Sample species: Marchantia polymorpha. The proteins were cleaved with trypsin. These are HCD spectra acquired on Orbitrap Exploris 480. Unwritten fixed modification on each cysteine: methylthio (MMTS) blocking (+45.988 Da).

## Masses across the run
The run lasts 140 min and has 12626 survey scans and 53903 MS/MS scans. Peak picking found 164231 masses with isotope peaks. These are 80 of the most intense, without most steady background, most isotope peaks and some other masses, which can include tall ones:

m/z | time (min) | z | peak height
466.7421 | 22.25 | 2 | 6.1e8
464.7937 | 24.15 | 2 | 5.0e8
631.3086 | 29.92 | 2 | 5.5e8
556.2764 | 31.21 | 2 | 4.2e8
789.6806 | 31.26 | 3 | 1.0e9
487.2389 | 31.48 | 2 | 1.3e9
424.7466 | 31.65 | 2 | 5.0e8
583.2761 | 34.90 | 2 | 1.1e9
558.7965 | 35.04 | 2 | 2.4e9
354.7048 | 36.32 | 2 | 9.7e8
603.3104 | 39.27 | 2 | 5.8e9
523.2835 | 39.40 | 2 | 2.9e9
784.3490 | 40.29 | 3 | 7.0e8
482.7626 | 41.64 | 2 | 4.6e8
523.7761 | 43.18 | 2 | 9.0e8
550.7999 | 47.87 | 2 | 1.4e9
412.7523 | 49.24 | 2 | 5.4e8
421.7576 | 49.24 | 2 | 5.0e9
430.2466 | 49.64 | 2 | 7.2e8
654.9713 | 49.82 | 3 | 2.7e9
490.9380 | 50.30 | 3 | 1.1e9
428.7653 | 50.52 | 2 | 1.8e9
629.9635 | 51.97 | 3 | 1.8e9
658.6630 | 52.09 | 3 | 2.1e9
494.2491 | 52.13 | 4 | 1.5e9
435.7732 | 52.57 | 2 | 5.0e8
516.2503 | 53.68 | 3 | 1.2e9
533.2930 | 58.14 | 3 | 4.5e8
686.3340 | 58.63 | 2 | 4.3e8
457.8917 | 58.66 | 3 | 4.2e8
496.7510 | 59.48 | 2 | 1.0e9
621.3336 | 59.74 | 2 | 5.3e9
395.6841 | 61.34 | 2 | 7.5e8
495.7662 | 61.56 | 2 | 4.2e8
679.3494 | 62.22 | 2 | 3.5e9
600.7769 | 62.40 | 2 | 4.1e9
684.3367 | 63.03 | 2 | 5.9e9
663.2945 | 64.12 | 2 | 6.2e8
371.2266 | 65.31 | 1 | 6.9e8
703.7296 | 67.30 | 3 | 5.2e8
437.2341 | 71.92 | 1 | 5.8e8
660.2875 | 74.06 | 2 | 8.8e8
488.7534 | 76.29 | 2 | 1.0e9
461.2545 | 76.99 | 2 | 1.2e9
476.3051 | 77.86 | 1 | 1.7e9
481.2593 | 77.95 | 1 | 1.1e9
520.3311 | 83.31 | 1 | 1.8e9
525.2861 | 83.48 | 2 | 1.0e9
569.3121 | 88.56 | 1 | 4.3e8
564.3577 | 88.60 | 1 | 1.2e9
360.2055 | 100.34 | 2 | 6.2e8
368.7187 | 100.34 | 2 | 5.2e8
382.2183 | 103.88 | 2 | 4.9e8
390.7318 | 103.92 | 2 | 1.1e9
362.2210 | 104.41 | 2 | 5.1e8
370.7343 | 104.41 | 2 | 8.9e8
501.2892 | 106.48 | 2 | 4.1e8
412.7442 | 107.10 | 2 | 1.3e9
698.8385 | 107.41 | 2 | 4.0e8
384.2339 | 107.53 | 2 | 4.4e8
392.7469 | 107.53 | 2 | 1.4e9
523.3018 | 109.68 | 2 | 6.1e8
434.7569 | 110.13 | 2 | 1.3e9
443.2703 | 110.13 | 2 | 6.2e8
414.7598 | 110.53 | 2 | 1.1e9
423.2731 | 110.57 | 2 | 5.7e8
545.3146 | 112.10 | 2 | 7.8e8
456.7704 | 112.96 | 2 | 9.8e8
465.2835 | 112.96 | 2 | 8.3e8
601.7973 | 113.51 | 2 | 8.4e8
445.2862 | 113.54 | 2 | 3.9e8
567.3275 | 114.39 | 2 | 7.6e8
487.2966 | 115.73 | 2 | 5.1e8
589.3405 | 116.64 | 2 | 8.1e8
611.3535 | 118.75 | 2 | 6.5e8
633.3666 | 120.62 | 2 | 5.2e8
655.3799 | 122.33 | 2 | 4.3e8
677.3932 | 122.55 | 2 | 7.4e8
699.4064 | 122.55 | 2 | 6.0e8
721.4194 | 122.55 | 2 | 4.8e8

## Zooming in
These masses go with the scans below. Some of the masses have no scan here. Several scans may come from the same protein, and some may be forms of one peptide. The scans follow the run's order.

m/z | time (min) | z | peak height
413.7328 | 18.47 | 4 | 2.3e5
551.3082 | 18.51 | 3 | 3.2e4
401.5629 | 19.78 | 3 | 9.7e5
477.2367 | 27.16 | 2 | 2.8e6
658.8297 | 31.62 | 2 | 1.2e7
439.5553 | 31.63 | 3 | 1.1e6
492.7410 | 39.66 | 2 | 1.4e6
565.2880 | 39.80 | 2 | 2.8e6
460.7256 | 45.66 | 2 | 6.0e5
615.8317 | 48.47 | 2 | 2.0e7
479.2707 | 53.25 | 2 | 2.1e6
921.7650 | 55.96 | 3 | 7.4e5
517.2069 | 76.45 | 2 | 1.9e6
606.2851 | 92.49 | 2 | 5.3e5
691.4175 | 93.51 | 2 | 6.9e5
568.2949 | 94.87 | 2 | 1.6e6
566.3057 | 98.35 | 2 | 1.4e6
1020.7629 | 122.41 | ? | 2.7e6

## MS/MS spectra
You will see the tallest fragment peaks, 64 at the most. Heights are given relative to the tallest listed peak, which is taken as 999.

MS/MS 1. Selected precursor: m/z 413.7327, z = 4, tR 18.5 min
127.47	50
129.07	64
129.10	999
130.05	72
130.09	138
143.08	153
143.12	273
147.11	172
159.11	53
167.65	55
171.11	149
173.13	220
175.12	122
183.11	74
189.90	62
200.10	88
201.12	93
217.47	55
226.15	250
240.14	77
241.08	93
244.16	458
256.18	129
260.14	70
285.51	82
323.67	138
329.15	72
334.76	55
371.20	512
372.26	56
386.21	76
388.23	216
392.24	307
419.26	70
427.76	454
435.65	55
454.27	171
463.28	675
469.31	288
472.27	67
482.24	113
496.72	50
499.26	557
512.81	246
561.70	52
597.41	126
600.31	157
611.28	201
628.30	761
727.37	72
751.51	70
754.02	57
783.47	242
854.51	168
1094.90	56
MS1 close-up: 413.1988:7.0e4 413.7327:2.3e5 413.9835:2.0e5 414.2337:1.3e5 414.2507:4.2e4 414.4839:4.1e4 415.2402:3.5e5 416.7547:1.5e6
Likeliest peptide: RVDQEVAAGEKPKPK, very high, 99%
Identified fragments: 129.10 -> y1-H2O | 628.30 -> b5 | 463.28 -> y9++ | 499.26 -> b4 | 371.20 -> b3 | 244.16 -> y2 | 427.76 -> y8++ | 392.24 -> y7++ | 469.31 -> y4 | 143.12 -> VA-CO internal | 226.15 -> y2-H2O | 512.81 -> y10++ | 783.47 -> y7 | 611.28 -> b5-NH3 | 147.11 -> y1 | 454.27 -> y9-H2O++ | 854.51 -> y8 | 600.31 -> a5 | 143.08 -> AA internal | 171.11 -> VA internal | 130.09 -> y1-NH3 | 256.18 -> b2 | 597.41 -> y5 | 482.24 -> b4-NH3 | 200.10 -> AAG internal | 285.51 -> y8+++ | 727.37 -> b6 | 329.15 -> AAGE internal | 129.07 -> AG internal | 372.26 -> y3

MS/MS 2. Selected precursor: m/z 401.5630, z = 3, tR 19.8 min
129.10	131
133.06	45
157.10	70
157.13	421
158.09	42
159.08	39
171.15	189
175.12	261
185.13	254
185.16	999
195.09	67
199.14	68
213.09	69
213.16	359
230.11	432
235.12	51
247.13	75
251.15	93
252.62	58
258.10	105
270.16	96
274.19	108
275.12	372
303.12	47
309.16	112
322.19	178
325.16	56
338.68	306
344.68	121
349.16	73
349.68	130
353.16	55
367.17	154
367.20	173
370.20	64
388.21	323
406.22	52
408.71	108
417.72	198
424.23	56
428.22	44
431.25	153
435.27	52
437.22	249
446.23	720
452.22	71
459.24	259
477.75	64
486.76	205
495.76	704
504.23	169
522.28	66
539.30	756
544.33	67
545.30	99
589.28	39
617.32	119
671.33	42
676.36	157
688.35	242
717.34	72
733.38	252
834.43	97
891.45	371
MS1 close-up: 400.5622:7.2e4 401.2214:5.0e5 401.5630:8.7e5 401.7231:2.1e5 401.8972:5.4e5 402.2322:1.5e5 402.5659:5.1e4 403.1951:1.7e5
Likeliest peptide: IVVGTGHHQVR, very high, 99%
Identified fragments: 185.16 -> a2 | 539.30 -> y4 | 446.23 -> y8++ | 495.76 -> y9++ | 275.12 -> HH internal | 891.45 -> y8 | 213.16 -> b2 | 338.68 -> y5++ | 175.12 -> y1 | 733.38 -> y6 | 437.22 -> y8-H2O++ | 486.76 -> y9-H2O++ | 417.72 -> y7++ | 171.15 -> VV-CO internal | 367.20 -> y6++ | 676.36 -> y5 | 129.10 -> VG-CO internal | 408.71 -> y7-H2O++ | 274.19 -> y2 | 545.30 -> y10++ | 834.43 -> y7 | 270.16 -> y4++ | 247.13 -> HH-CO internal | 157.10 -> VG internal | 199.14 -> VV internal | 195.09 -> GH internal | 522.28 -> y4-NH3 | 353.16 -> GTGH internal | 158.09 -> y1-NH3 | 159.08 -> GT internal

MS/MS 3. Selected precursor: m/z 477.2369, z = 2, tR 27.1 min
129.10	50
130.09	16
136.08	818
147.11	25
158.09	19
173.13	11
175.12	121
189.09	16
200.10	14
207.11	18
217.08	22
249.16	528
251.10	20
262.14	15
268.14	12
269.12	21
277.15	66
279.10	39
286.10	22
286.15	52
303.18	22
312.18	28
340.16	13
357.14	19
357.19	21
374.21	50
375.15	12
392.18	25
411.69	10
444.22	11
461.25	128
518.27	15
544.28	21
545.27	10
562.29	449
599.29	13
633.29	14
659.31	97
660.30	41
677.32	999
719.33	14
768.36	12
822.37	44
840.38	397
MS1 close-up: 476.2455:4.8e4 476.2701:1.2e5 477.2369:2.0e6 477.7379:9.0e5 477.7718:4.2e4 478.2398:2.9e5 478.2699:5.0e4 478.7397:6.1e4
Likeliest peptide: LYDTSAQR, very high, 99%
Identified fragments: 677.32 -> y6 | 136.08 -> Imm-Y | 249.16 -> a2 | 562.29 -> y5 | 840.38 -> y7 | 461.25 -> y4 | 175.12 -> y1 | 659.31 -> y6-H2O | 277.15 -> b2 | 286.15 -> y2-NH3 | 374.21 -> y3 | 822.37 -> y7-H2O | 660.30 -> y6-NH3 | 279.10 -> YD internal | 392.18 -> b3 | 217.08 -> DT internal | 303.18 -> y2 | 357.19 -> y3-NH3 | 544.28 -> y5-H2O | 251.10 -> YD-CO internal | 158.09 -> y1-NH3 | 189.09 -> TS internal | 633.29 -> b6-H2O | 200.10 -> AQ internal | 375.15 -> DTSA internal | 444.22 -> y4-NH3 | 411.69 -> y7-H2O++ | 545.27 -> y5-NH3

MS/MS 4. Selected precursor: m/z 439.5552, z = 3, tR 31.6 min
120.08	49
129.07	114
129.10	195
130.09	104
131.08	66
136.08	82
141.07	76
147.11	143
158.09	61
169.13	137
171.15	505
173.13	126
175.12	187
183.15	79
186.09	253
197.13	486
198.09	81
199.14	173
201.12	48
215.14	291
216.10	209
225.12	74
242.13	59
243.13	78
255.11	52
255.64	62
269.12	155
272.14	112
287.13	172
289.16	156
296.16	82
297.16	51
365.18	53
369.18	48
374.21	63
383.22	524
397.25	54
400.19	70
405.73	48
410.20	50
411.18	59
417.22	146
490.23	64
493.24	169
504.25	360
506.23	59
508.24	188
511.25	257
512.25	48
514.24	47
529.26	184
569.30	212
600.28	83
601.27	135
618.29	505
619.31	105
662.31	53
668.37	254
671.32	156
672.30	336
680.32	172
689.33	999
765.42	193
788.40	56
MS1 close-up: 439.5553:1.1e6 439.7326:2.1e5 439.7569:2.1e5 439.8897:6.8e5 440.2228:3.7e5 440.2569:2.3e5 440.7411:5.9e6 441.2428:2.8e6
Likeliest peptide: EIANTVANSQNR, very high, 99%
Identified fragments: 689.33 -> y6 | 618.29 -> y5 | 504.25 -> y4 | 672.30 -> y6-NH3 | 215.14 -> a2 | 511.25 -> b5-H2O | 186.09 -> AN internal | 216.10 -> NT internal | 175.12 -> y1 | 529.26 -> b5 | 287.13 -> ANT internal | 493.24 -> y9-H2O++ | 289.16 -> y2 | 671.32 -> y6-H2O | 269.12 -> ANT-H2O internal | 417.22 -> y3 | 601.27 -> y5-NH3 | 173.13 -> TV-CO internal | 272.14 -> y2-NH3 | 600.28 -> y5-H2O | 296.16 -> b3-H2O | 198.09 -> NT-H2O internal | 243.13 -> b2 | 225.12 -> b2-H2O | 400.19 -> y3-NH3 | 158.09 -> y1-NH3 | 411.18 -> b4-NH3 | 788.40 -> y7 | 410.20 -> b4-H2O | 201.12 -> TV internal

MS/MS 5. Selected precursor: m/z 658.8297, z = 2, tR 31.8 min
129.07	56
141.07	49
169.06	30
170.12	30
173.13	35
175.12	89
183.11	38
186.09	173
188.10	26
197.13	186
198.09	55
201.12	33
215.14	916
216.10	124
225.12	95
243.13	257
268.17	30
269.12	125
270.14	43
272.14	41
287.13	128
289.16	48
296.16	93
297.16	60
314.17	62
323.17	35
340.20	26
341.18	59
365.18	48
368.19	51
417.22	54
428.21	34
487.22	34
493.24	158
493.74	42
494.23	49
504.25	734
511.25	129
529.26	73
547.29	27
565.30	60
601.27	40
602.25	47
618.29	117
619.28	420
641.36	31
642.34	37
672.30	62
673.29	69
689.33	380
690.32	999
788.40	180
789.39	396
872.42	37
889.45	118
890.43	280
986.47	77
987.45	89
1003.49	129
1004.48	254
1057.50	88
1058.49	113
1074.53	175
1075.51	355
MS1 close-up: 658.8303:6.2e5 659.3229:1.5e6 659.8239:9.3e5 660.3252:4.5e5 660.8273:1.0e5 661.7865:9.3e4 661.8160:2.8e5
The same neutral mass as scan 4, at another charge and at about the same time. Shared peaks include scan 4's b5, y1, y2, y3, y4, y5, y6 and y7.
Likeliest peptide: EIANTVANSQNR, very high, 99%
Identified fragments: 215.14 -> a2 | 504.25 -> y4 | 689.33 -> y6 | 243.13 -> b2 | 788.40 -> y7 | 1074.53 -> y10 | 186.09 -> AN internal | 493.24 -> y9-H2O++ | 511.25 -> b5-H2O | 1003.49 -> y9 | 287.13 -> ANT internal | 269.12 -> ANT-H2O internal | 216.10 -> NT internal | 889.45 -> y8 | 618.29 -> y5 | 225.12 -> b2-H2O | 296.16 -> b3-H2O | 175.12 -> y1 | 1057.50 -> y10-NH3 | 986.47 -> y9-NH3 | 529.26 -> b5 | 672.30 -> y6-NH3 | 314.17 -> b3 | 198.09 -> NT-H2O internal | 417.22 -> y3 | 289.16 -> y2 | 493.74 -> y9-NH3++ | 272.14 -> y2-NH3 | 601.27 -> y5-NH3 | 183.11 -> TV-H2O internal | 872.42 -> y8-NH3 | 173.13 -> TV-CO internal | 487.22 -> y4-NH3 | 428.21 -> b4 | 201.12 -> TV internal | 188.10 -> NT-CO internal

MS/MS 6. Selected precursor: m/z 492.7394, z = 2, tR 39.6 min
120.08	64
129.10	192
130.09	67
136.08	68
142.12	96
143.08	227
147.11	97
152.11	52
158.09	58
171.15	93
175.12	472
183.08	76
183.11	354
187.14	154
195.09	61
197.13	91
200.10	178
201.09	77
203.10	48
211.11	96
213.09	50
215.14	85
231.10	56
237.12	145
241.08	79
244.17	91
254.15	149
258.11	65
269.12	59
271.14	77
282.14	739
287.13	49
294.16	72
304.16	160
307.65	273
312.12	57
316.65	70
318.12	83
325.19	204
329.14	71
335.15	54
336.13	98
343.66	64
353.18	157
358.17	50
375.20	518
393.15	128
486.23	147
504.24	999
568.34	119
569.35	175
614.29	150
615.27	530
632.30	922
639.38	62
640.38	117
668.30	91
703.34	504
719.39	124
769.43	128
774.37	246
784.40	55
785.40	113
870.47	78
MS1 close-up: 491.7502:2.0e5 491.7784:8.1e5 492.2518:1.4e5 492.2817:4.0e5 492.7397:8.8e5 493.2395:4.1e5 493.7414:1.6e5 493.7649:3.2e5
Likeliest peptide: [-17.0265]-QVAAQEAER, very high, 99%
Identified fragments: 504.24 -> y4 | 632.30 -> y5 | 282.14 -> b3 | 615.27 -> y5-NH3 | 375.20 -> y3 | 703.34 -> y6 | 175.12 -> y1 | 183.11 -> a2 | 307.65 -> y5-H2O++ | 774.37 -> y7 | 143.08 -> AA internal | 325.19 -> a4 | 200.10 -> AQ internal | 304.16 -> y2 | 353.18 -> b4 | 614.29 -> y5-H2O | 254.15 -> a3 | 486.23 -> y4-H2O | 211.11 -> b2 | 201.09 -> EA internal | 271.14 -> AAQ internal | 183.08 -> EA-H2O internal | 329.14 -> AQE internal | 316.65 -> y5++ | 258.11 -> QE internal | 343.66 -> y6-NH3++ | 158.09 -> y1-NH3 | 358.17 -> y3-NH3 | 287.13 -> y2-NH3

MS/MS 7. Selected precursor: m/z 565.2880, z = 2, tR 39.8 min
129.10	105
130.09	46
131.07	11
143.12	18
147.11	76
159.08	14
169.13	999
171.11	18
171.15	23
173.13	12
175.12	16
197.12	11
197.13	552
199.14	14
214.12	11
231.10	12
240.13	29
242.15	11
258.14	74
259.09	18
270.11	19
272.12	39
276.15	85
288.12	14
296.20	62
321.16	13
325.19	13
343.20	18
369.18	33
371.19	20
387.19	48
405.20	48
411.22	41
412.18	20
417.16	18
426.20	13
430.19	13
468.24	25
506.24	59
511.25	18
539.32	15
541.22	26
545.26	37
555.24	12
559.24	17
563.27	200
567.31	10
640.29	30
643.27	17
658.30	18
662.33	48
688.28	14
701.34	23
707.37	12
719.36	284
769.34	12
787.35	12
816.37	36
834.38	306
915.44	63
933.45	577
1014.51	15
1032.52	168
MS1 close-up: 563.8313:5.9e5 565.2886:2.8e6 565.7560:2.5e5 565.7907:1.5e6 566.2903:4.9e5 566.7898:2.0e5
Likeliest peptide: PVVDGVGTEEK, very high, 99%
Identified fragments: 169.13 -> a2 | 933.45 -> y9 | 197.13 -> b2 | 834.38 -> y8 | 719.36 -> y7 | 563.27 -> y5 | 1032.52 -> y10 | 129.10 -> y1-H2O | 276.15 -> y2 | 147.11 -> y1 | 258.14 -> y2-H2O | 915.44 -> y9-H2O | 296.20 -> b3 | 506.24 -> y4 | 387.19 -> y3-H2O | 662.33 -> y6 | 405.20 -> y3 | 130.09 -> y1-NH3 | 411.22 -> b4 | 272.12 -> VDG internal | 545.26 -> y5-H2O | 816.37 -> y8-H2O | 468.24 -> b5 | 171.15 -> VV-CO internal | 701.34 -> y7-H2O | 371.19 -> VVDG internal | 270.11 -> GTE-H2O internal | 259.09 -> EE internal | 417.16 -> GTEE internal | 539.32 -> a6 | 1014.51 -> y10-H2O | 199.14 -> VV internal | 288.12 -> GTE internal | 159.08 -> GT internal | 707.37 -> b8-H2O | 231.10 -> TE internal | 214.12 -> GVG internal | 567.31 -> b6

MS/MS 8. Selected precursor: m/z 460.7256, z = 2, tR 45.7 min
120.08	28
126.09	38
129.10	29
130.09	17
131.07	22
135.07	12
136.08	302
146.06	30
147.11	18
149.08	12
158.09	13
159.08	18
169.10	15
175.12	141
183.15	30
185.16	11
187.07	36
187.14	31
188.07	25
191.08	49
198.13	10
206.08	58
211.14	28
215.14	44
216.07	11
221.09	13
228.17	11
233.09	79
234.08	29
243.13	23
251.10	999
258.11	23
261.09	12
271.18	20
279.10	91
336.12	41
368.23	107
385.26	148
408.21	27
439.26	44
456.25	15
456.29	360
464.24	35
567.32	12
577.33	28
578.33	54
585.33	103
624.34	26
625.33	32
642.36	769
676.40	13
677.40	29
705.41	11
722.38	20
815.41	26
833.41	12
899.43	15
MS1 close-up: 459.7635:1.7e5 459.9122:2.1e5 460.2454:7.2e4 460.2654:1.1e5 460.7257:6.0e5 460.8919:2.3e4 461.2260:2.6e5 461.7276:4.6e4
Likeliest peptide: DYGEAPIR, very high, 99%
Identified fragments: 251.10 -> a2 | 642.36 -> y6 | 456.29 -> y4 | 136.08 -> Imm-Y | 385.26 -> y3 | 175.12 -> y1 | 368.23 -> y3-NH3 | 585.33 -> y5 | 279.10 -> b2 | 439.26 -> y4-NH3 | 336.12 -> b3 | 187.07 -> GE internal | 625.33 -> y6-NH3 | 183.15 -> PI-CO internal | 211.14 -> PI internal | 624.34 -> y6-H2O | 258.11 -> GEA internal | 271.18 -> y2-NH3 | 159.08 -> GE-CO internal | 169.10 -> AP internal | 158.09 -> y1-NH3 | 221.09 -> YG internal | 567.32 -> y5-H2O | 261.09 -> b2-H2O

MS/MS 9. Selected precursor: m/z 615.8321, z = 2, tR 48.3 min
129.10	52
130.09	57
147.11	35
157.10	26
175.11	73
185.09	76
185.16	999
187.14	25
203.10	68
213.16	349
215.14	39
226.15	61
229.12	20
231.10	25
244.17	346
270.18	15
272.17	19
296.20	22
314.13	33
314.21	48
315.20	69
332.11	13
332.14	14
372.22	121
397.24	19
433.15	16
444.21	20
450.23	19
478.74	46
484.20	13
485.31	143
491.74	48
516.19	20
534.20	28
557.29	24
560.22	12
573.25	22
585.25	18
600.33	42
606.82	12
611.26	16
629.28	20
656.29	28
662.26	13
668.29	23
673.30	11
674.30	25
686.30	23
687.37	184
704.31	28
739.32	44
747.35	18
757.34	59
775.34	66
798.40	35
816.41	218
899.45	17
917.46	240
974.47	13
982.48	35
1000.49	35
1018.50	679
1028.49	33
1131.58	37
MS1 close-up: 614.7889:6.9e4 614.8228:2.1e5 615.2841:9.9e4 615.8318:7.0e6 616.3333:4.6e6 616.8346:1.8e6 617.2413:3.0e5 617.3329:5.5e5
Likeliest peptide: VITTESDLGAPK, very high, 99%
Identified fragments: 185.16 -> a2 | 1018.50 -> y10 | 213.16 -> b2 | 244.17 -> y2 | 917.46 -> y9 | 816.41 -> y8 | 687.37 -> y7 | 485.31 -> y5 | 372.22 -> y4 | 185.09 -> TT-H2O internal | 175.11 -> TT-CO internal | 315.20 -> y3 | 203.10 -> TT internal | 226.15 -> y2-H2O | 130.09 -> y1-NH3 | 129.10 -> y1-H2O | 314.21 -> b3 | 600.33 -> y6 | 215.14 -> IT internal | 1131.58 -> y11 | 1000.49 -> y10-H2O | 798.40 -> y8-H2O | 147.11 -> y1 | 314.13 -> TTE-H2O internal | 187.14 -> IT-CO internal | 231.10 -> TE internal | 557.29 -> y11-H2O++ | 296.20 -> b3-H2O | 229.12 -> DL internal | 397.24 -> b4-H2O | 450.23 -> y9-H2O++ | 899.45 -> y9-H2O | 433.15 -> TESD internal | 332.14 -> TTE internal | 332.11 -> ESD internal | 606.82 -> parent-H2O++

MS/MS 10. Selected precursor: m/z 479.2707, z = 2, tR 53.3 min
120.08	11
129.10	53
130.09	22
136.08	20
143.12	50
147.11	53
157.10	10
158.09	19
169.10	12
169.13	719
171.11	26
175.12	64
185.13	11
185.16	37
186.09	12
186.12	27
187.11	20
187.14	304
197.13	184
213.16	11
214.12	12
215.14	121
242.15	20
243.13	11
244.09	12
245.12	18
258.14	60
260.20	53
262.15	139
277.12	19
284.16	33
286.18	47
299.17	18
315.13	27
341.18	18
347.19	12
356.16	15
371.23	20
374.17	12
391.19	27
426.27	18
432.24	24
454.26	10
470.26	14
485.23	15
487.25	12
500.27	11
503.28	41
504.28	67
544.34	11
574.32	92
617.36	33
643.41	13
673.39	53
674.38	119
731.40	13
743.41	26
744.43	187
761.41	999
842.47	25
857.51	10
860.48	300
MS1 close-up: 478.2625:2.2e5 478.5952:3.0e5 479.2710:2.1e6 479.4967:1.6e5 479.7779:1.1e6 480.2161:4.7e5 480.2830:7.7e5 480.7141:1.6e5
Likeliest peptide: PVSGLLESR, very high, 99%
Identified fragments: 761.41 -> y7 | 169.13 -> a2 | 860.48 -> y8 | 197.13 -> b2 | 262.15 -> y2 | 215.14 -> LE-CO internal | 674.38 -> y6 | 504.28 -> y4 | 175.12 -> y1 | 258.14 -> SGL internal | 143.12 -> GL-CO internal | 284.16 -> b3 | 617.36 -> y5 | 391.19 -> y3 | 743.41 -> y7-H2O | 171.11 -> GL internal | 842.47 -> y8-H2O | 371.23 -> SGLL internal | 187.11 -> VS internal | 158.09 -> y1-NH3 | 426.27 -> a5 | 245.12 -> y2-NH3 | 341.18 -> b4 | 470.26 -> parent-H2O++ | 374.17 -> y3-NH3 | 169.10 -> VS-H2O internal | 487.25 -> y4-NH3 | 243.13 -> LE internal | 454.26 -> b5

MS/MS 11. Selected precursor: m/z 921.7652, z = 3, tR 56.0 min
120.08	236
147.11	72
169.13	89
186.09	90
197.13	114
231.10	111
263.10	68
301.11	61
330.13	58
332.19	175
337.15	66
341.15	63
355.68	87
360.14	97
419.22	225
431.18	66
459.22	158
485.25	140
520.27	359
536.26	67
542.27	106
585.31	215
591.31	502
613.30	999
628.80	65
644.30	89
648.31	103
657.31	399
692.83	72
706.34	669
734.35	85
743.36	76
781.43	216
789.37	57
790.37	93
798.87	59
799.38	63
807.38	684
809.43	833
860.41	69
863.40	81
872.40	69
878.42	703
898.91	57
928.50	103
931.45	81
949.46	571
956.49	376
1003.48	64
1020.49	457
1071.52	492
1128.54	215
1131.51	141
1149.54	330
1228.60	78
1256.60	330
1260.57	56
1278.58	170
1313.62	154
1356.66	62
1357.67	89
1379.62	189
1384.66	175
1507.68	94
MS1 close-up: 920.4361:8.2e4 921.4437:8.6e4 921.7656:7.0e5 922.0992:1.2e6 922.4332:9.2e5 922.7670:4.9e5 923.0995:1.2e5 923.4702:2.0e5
Likeliest peptide: RQAEGAPVFDGQGATEEAAATN[+0.9840]ATSGQK, very high, 99%
Identified fragments: 613.30 -> b6 | 809.43 -> b8 | 878.42 -> y9 | 807.38 -> y8 | 706.34 -> y7 | 949.46 -> y10 | 591.31 -> y6 | 1071.52 -> b10 | 1020.49 -> y11 | 657.31 -> b13++ | 956.49 -> b9 | 520.27 -> y5 | 1149.54 -> y12 | 1256.60 -> b12 | 120.08 -> Imm-F | 419.22 -> y4 | 781.43 -> a8 | 1128.54 -> b11 | 585.31 -> a6 | 1379.62 -> y14 | 332.19 -> y3 | 1384.66 -> b14 | 1278.58 -> y13 | 459.22 -> PVFD internal | 1313.62 -> b13 | 485.25 -> b4 | 197.13 -> PV internal | 231.10 -> TE internal | 542.27 -> b5 | 928.50 -> a9 | 648.31 -> b13-H2O++ | 360.14 -> TEE internal | 1507.68 -> y16 | 186.09 -> GQ internal | 169.13 -> PV-CO internal | 644.30 -> PVFDGQ internal | 1357.67 -> a14 isotope | 355.68 -> b7++ | 734.35 -> b15-H2O++ | 863.40 -> b17-H2O++ | 931.45 -> y10-H2O | 1228.60 -> a12 | 743.36 -> b15++ | 692.83 -> b14++ | 147.11 -> y1 | 860.41 -> y9-H2O | 872.40 -> b17++ | 263.10 -> FD internal | 536.26 -> b10++ | 431.18 -> ATEE internal | 628.80 -> b12++ | 1003.48 -> y11-NH3 | 799.38 -> b16-H2O++ isotope | 1356.66 -> a14 | 301.11 -> DGQ internal | 798.87 -> b16-H2O++ | 330.13 -> EEA internal | 898.91 -> b18-H2O++ | 789.37 -> y8-H2O | 1260.57 -> y13-H2O

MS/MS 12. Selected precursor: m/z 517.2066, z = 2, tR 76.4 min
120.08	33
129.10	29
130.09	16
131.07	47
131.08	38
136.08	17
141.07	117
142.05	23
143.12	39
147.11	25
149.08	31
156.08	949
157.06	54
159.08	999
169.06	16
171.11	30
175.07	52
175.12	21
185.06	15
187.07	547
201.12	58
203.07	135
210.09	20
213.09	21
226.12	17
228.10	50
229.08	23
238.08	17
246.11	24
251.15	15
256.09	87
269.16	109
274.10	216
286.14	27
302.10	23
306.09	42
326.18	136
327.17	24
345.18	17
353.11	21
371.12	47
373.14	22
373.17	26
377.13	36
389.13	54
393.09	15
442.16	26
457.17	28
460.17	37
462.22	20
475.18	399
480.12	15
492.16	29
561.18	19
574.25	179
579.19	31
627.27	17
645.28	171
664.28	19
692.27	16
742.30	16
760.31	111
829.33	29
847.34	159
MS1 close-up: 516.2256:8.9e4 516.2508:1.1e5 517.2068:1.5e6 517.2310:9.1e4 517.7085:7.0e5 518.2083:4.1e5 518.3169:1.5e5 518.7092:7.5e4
Likeliest peptide: DASDAVCGLH, very high, 99%
Identified fragments: 159.08 -> a2 | 156.08 -> y1 | 187.07 -> b2 | 475.18 -> y4 | 274.10 -> b3 | 574.25 -> y5 | 645.28 -> y6 | 847.34 -> y8 | 326.18 -> y3 | 203.07 -> SD internal | 760.31 -> y7 | 269.16 -> y2 | 256.09 -> b3-H2O | 389.13 -> b4 | 175.07 -> SD-CO internal | 371.12 -> b4-H2O | 306.09 -> VCG internal | 143.12 -> AV-CO internal | 460.17 -> b5 | 377.13 -> AVCG internal | 171.11 -> AV internal | 829.33 -> y8-H2O | 457.17 -> y4-H2O | 286.14 -> DAV internal | 442.16 -> b5-H2O | 373.17 -> SDAV internal | 246.11 -> a3 | 169.06 -> b2-H2O | 742.30 -> y7-H2O | 185.06 -> SD-H2O internal | 251.15 -> y2-H2O

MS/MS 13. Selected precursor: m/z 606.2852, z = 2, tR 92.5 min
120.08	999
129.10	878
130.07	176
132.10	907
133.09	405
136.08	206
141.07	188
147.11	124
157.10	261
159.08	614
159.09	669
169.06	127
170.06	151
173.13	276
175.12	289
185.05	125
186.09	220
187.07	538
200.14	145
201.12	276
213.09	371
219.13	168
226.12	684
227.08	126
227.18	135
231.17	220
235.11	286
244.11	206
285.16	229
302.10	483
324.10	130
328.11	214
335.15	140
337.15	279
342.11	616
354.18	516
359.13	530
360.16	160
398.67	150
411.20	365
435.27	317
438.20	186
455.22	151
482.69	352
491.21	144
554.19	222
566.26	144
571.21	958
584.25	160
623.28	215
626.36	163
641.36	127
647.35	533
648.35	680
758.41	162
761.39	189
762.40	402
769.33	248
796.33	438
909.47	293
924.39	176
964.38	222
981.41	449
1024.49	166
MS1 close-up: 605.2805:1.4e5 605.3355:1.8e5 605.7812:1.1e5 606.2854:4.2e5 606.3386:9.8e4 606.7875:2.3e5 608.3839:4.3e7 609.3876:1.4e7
Likeliest peptide: WGDPDPQQGVL, very high, 99%
Identified fragments: 571.21 -> b5 | 132.10 -> y1 | 159.09 -> Imm-W | 359.13 -> b3 | 354.18 -> PQQ internal | 981.41 -> b9 | 796.33 -> b7 | 411.20 -> PQQG internal | 285.16 -> QGV internal | 964.38 -> b9-NH3 | 231.17 -> y2 | 623.28 -> PDPQQG internal | 328.11 -> DPD internal | 244.11 -> b2 | 438.20 -> PDPQ internal | 924.39 -> b8 | 566.26 -> PDPQQ internal | 641.36 -> y6

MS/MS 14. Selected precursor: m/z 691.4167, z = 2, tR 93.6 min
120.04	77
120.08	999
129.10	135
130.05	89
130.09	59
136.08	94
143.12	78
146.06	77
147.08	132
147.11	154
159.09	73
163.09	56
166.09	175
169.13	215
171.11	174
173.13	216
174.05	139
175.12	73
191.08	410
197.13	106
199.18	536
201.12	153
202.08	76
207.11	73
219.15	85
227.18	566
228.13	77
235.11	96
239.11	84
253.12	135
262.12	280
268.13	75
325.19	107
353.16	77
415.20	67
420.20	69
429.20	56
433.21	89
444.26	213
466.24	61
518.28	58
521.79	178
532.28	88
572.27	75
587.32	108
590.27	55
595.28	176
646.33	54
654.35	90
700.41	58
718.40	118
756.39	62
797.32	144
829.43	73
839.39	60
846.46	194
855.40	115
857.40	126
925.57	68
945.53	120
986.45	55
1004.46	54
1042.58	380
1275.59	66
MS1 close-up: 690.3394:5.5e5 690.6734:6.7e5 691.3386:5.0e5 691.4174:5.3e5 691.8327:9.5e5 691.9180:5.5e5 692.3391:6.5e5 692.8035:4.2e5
Likeliest peptide: LLLPVQTVELEK, very high, 99%
Identified fragments: 227.18 -> b2 | 199.18 -> a2 | 1042.58 -> y9 | 846.46 -> y7 | 521.79 -> y9++ | 147.11 -> y1 | 129.10 -> y1-H2O | 945.53 -> y8 | 718.40 -> y6 | 325.19 -> PVQ internal | 654.35 -> PVQTVE internal | 829.43 -> y7-NH3 | 130.09 -> y1-NH3 | 518.28 -> y4

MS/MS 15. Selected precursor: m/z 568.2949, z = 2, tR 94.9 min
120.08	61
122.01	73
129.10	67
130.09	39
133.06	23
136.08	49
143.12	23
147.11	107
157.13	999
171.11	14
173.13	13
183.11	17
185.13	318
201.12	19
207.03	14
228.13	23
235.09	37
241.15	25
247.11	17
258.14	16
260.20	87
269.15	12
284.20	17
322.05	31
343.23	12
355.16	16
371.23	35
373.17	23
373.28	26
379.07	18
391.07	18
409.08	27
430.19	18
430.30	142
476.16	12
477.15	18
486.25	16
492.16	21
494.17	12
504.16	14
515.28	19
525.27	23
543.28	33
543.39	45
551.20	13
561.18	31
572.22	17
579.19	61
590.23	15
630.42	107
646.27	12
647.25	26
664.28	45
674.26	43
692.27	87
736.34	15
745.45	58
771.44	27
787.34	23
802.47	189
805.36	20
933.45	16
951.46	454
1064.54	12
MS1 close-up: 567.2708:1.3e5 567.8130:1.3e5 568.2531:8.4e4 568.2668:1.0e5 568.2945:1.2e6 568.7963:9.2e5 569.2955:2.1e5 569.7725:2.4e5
Likeliest peptide: ALCGDSLGLIK, very high, 99%
Identified fragments: 157.13 -> a2 | 951.46 -> y9 | 185.13 -> b2 | 802.47 -> y8 | 430.30 -> y4 | 630.42 -> y6 | 147.11 -> y1 | 260.20 -> y2 | 129.10 -> y1-H2O | 745.45 -> y7 | 543.39 -> y5 | 130.09 -> y1-NH3 | 371.23 -> SLGL internal | 322.05 -> CGD internal | 409.08 -> CGDS internal | 373.28 -> y3 | 143.12 -> LG-CO internal | 373.17 -> GDSL internal | 201.12 -> SL internal | 284.20 -> LGL internal | 183.11 -> SL-H2O internal | 258.14 -> SLG internal | 933.45 -> y9-H2O | 207.03 -> CG internal | 171.11 -> LG internal | 173.13 -> SL-CO internal | 1064.54 -> y10

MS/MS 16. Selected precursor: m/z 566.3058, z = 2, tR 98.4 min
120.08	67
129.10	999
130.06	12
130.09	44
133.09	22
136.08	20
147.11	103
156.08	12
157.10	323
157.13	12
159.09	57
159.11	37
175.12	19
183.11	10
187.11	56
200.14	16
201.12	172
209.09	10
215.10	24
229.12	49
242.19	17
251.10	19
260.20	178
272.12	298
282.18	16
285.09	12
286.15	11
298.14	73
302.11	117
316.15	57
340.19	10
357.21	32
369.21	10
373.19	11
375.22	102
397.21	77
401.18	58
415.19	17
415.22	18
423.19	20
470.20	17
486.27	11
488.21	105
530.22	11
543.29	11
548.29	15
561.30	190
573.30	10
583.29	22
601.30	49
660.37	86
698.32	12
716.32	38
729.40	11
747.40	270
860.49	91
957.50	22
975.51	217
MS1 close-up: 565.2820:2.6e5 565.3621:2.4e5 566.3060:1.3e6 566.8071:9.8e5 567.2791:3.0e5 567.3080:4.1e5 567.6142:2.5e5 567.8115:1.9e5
Likeliest peptide: GVDLSVWDIK, very high, 99%
Identified fragments: 129.10 -> a2 | 157.10 -> b2 | 272.12 -> b3 | 747.40 -> y6 | 975.51 -> y8 | 561.30 -> y4 | 260.20 -> y2 | 201.12 -> LS internal | 302.11 -> WD internal | 488.21 -> SVWD internal | 147.11 -> y1 | 375.22 -> y3 | 860.49 -> y7 | 660.37 -> y5 | 298.14 -> DLS-H2O internal | 401.18 -> VWD internal | 316.15 -> DLS internal | 159.09 -> Imm-W | 187.11 -> SV internal | 229.12 -> DL internal | 130.09 -> y1-NH3 | 159.11 -> SV-CO internal | 357.21 -> y3-H2O | 215.10 -> VD internal | 957.50 -> y8-H2O | 415.22 -> VDLS internal | 242.19 -> y2-H2O | 415.19 -> WDI internal | 373.19 -> SVW internal | 486.27 -> LSVW internal | 729.40 -> y6-H2O | 286.15 -> VW internal | 543.29 -> y4-H2O | 183.11 -> LS-H2O internal

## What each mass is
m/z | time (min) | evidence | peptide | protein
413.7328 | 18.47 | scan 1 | RVDQEVAAGEKPKPK | Major facilitator superfamily (MFS) profile domain-containing protein (A0A176VTH7)
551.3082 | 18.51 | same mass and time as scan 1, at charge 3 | RVDQEVAAGEKPKPK | Major facilitator superfamily (MFS) profile domain-containing protein (A0A176VTH7)
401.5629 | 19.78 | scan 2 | IVVGTGHHQVR | WD repeat-containing protein 74 (A0A176WGD3)
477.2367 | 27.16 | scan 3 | LYDTSAQR | WD repeat-containing protein 74 (A0A176WGD3)
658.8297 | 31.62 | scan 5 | EIANTVANSQNR | Prohibitin (A0AAF6ANM8)
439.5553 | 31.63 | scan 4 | EIANTVANSQNR | Prohibitin (A0AAF6ANM8)
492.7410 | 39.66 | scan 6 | [-17.0265]-QVAAQEAER | Prohibitin (A0AAF6ANM8)
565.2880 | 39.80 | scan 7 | PVVDGVGTEEK | WD repeat-containing protein 74 (A0A176WGD3)
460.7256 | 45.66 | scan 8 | DYGEAPIR | WD repeat-containing protein 74 (A0A176WGD3)
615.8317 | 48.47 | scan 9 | VITTESDLGAPK | WD repeat-containing protein 74 (A0A176WGD3)
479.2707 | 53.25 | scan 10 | PVSGLLESR | WD repeat-containing protein 74 (A0A176WGD3)
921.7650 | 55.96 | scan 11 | RQAEGAPVFDGQGATEEAAATN[+0.9840]ATSGQK | WD repeat-containing protein 74 (A0A176WGD3)
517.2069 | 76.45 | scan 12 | DASDAVCGLH | WD repeat-containing protein 74 (A0A176WGD3)
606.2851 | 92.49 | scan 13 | WGDPDPQQGVL | WD repeat-containing protein 74 (A0A176WGD3)
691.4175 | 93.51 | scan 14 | LLLPVQTVELEK | Major facilitator superfamily (MFS) profile domain-containing protein (A0A176VTH7)
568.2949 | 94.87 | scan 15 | ALCGDSLGLIK | WD repeat-containing protein 74 (A0A176WGD3)
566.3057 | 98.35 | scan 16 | GVDLSVWDIK | WD repeat-containing protein 74 (A0A176WGD3)
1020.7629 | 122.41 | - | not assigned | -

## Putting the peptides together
- Scans 1 and 14: 2 peptides of Major facilitator superfamily (MFS) profile domain-containing protein (AXG93_2402s1050, A0A176VTH7). These scans cover residues 394-405 and 420-434 of its 649 residues.
- Scans 2, 3, 7, 8, 9, 10, 11, 12, 13, 15 and 16: 11 peptides of WD repeat-containing protein 74 (AXG93_1842s1160, A0A176WGD3). These scans cover residues 17-27, 45-56, 61-71, 97-105, 120-129, 199-208, 245-263, 270-277, 410-437 and 449-459 of its 482 residues.
- Scans 4, 5 and 6: 2 peptides of Prohibitin (Mp_1g10410, A0AAF6ANM8). These scans cover residues 198-206 and 256-267 of its 320 residues.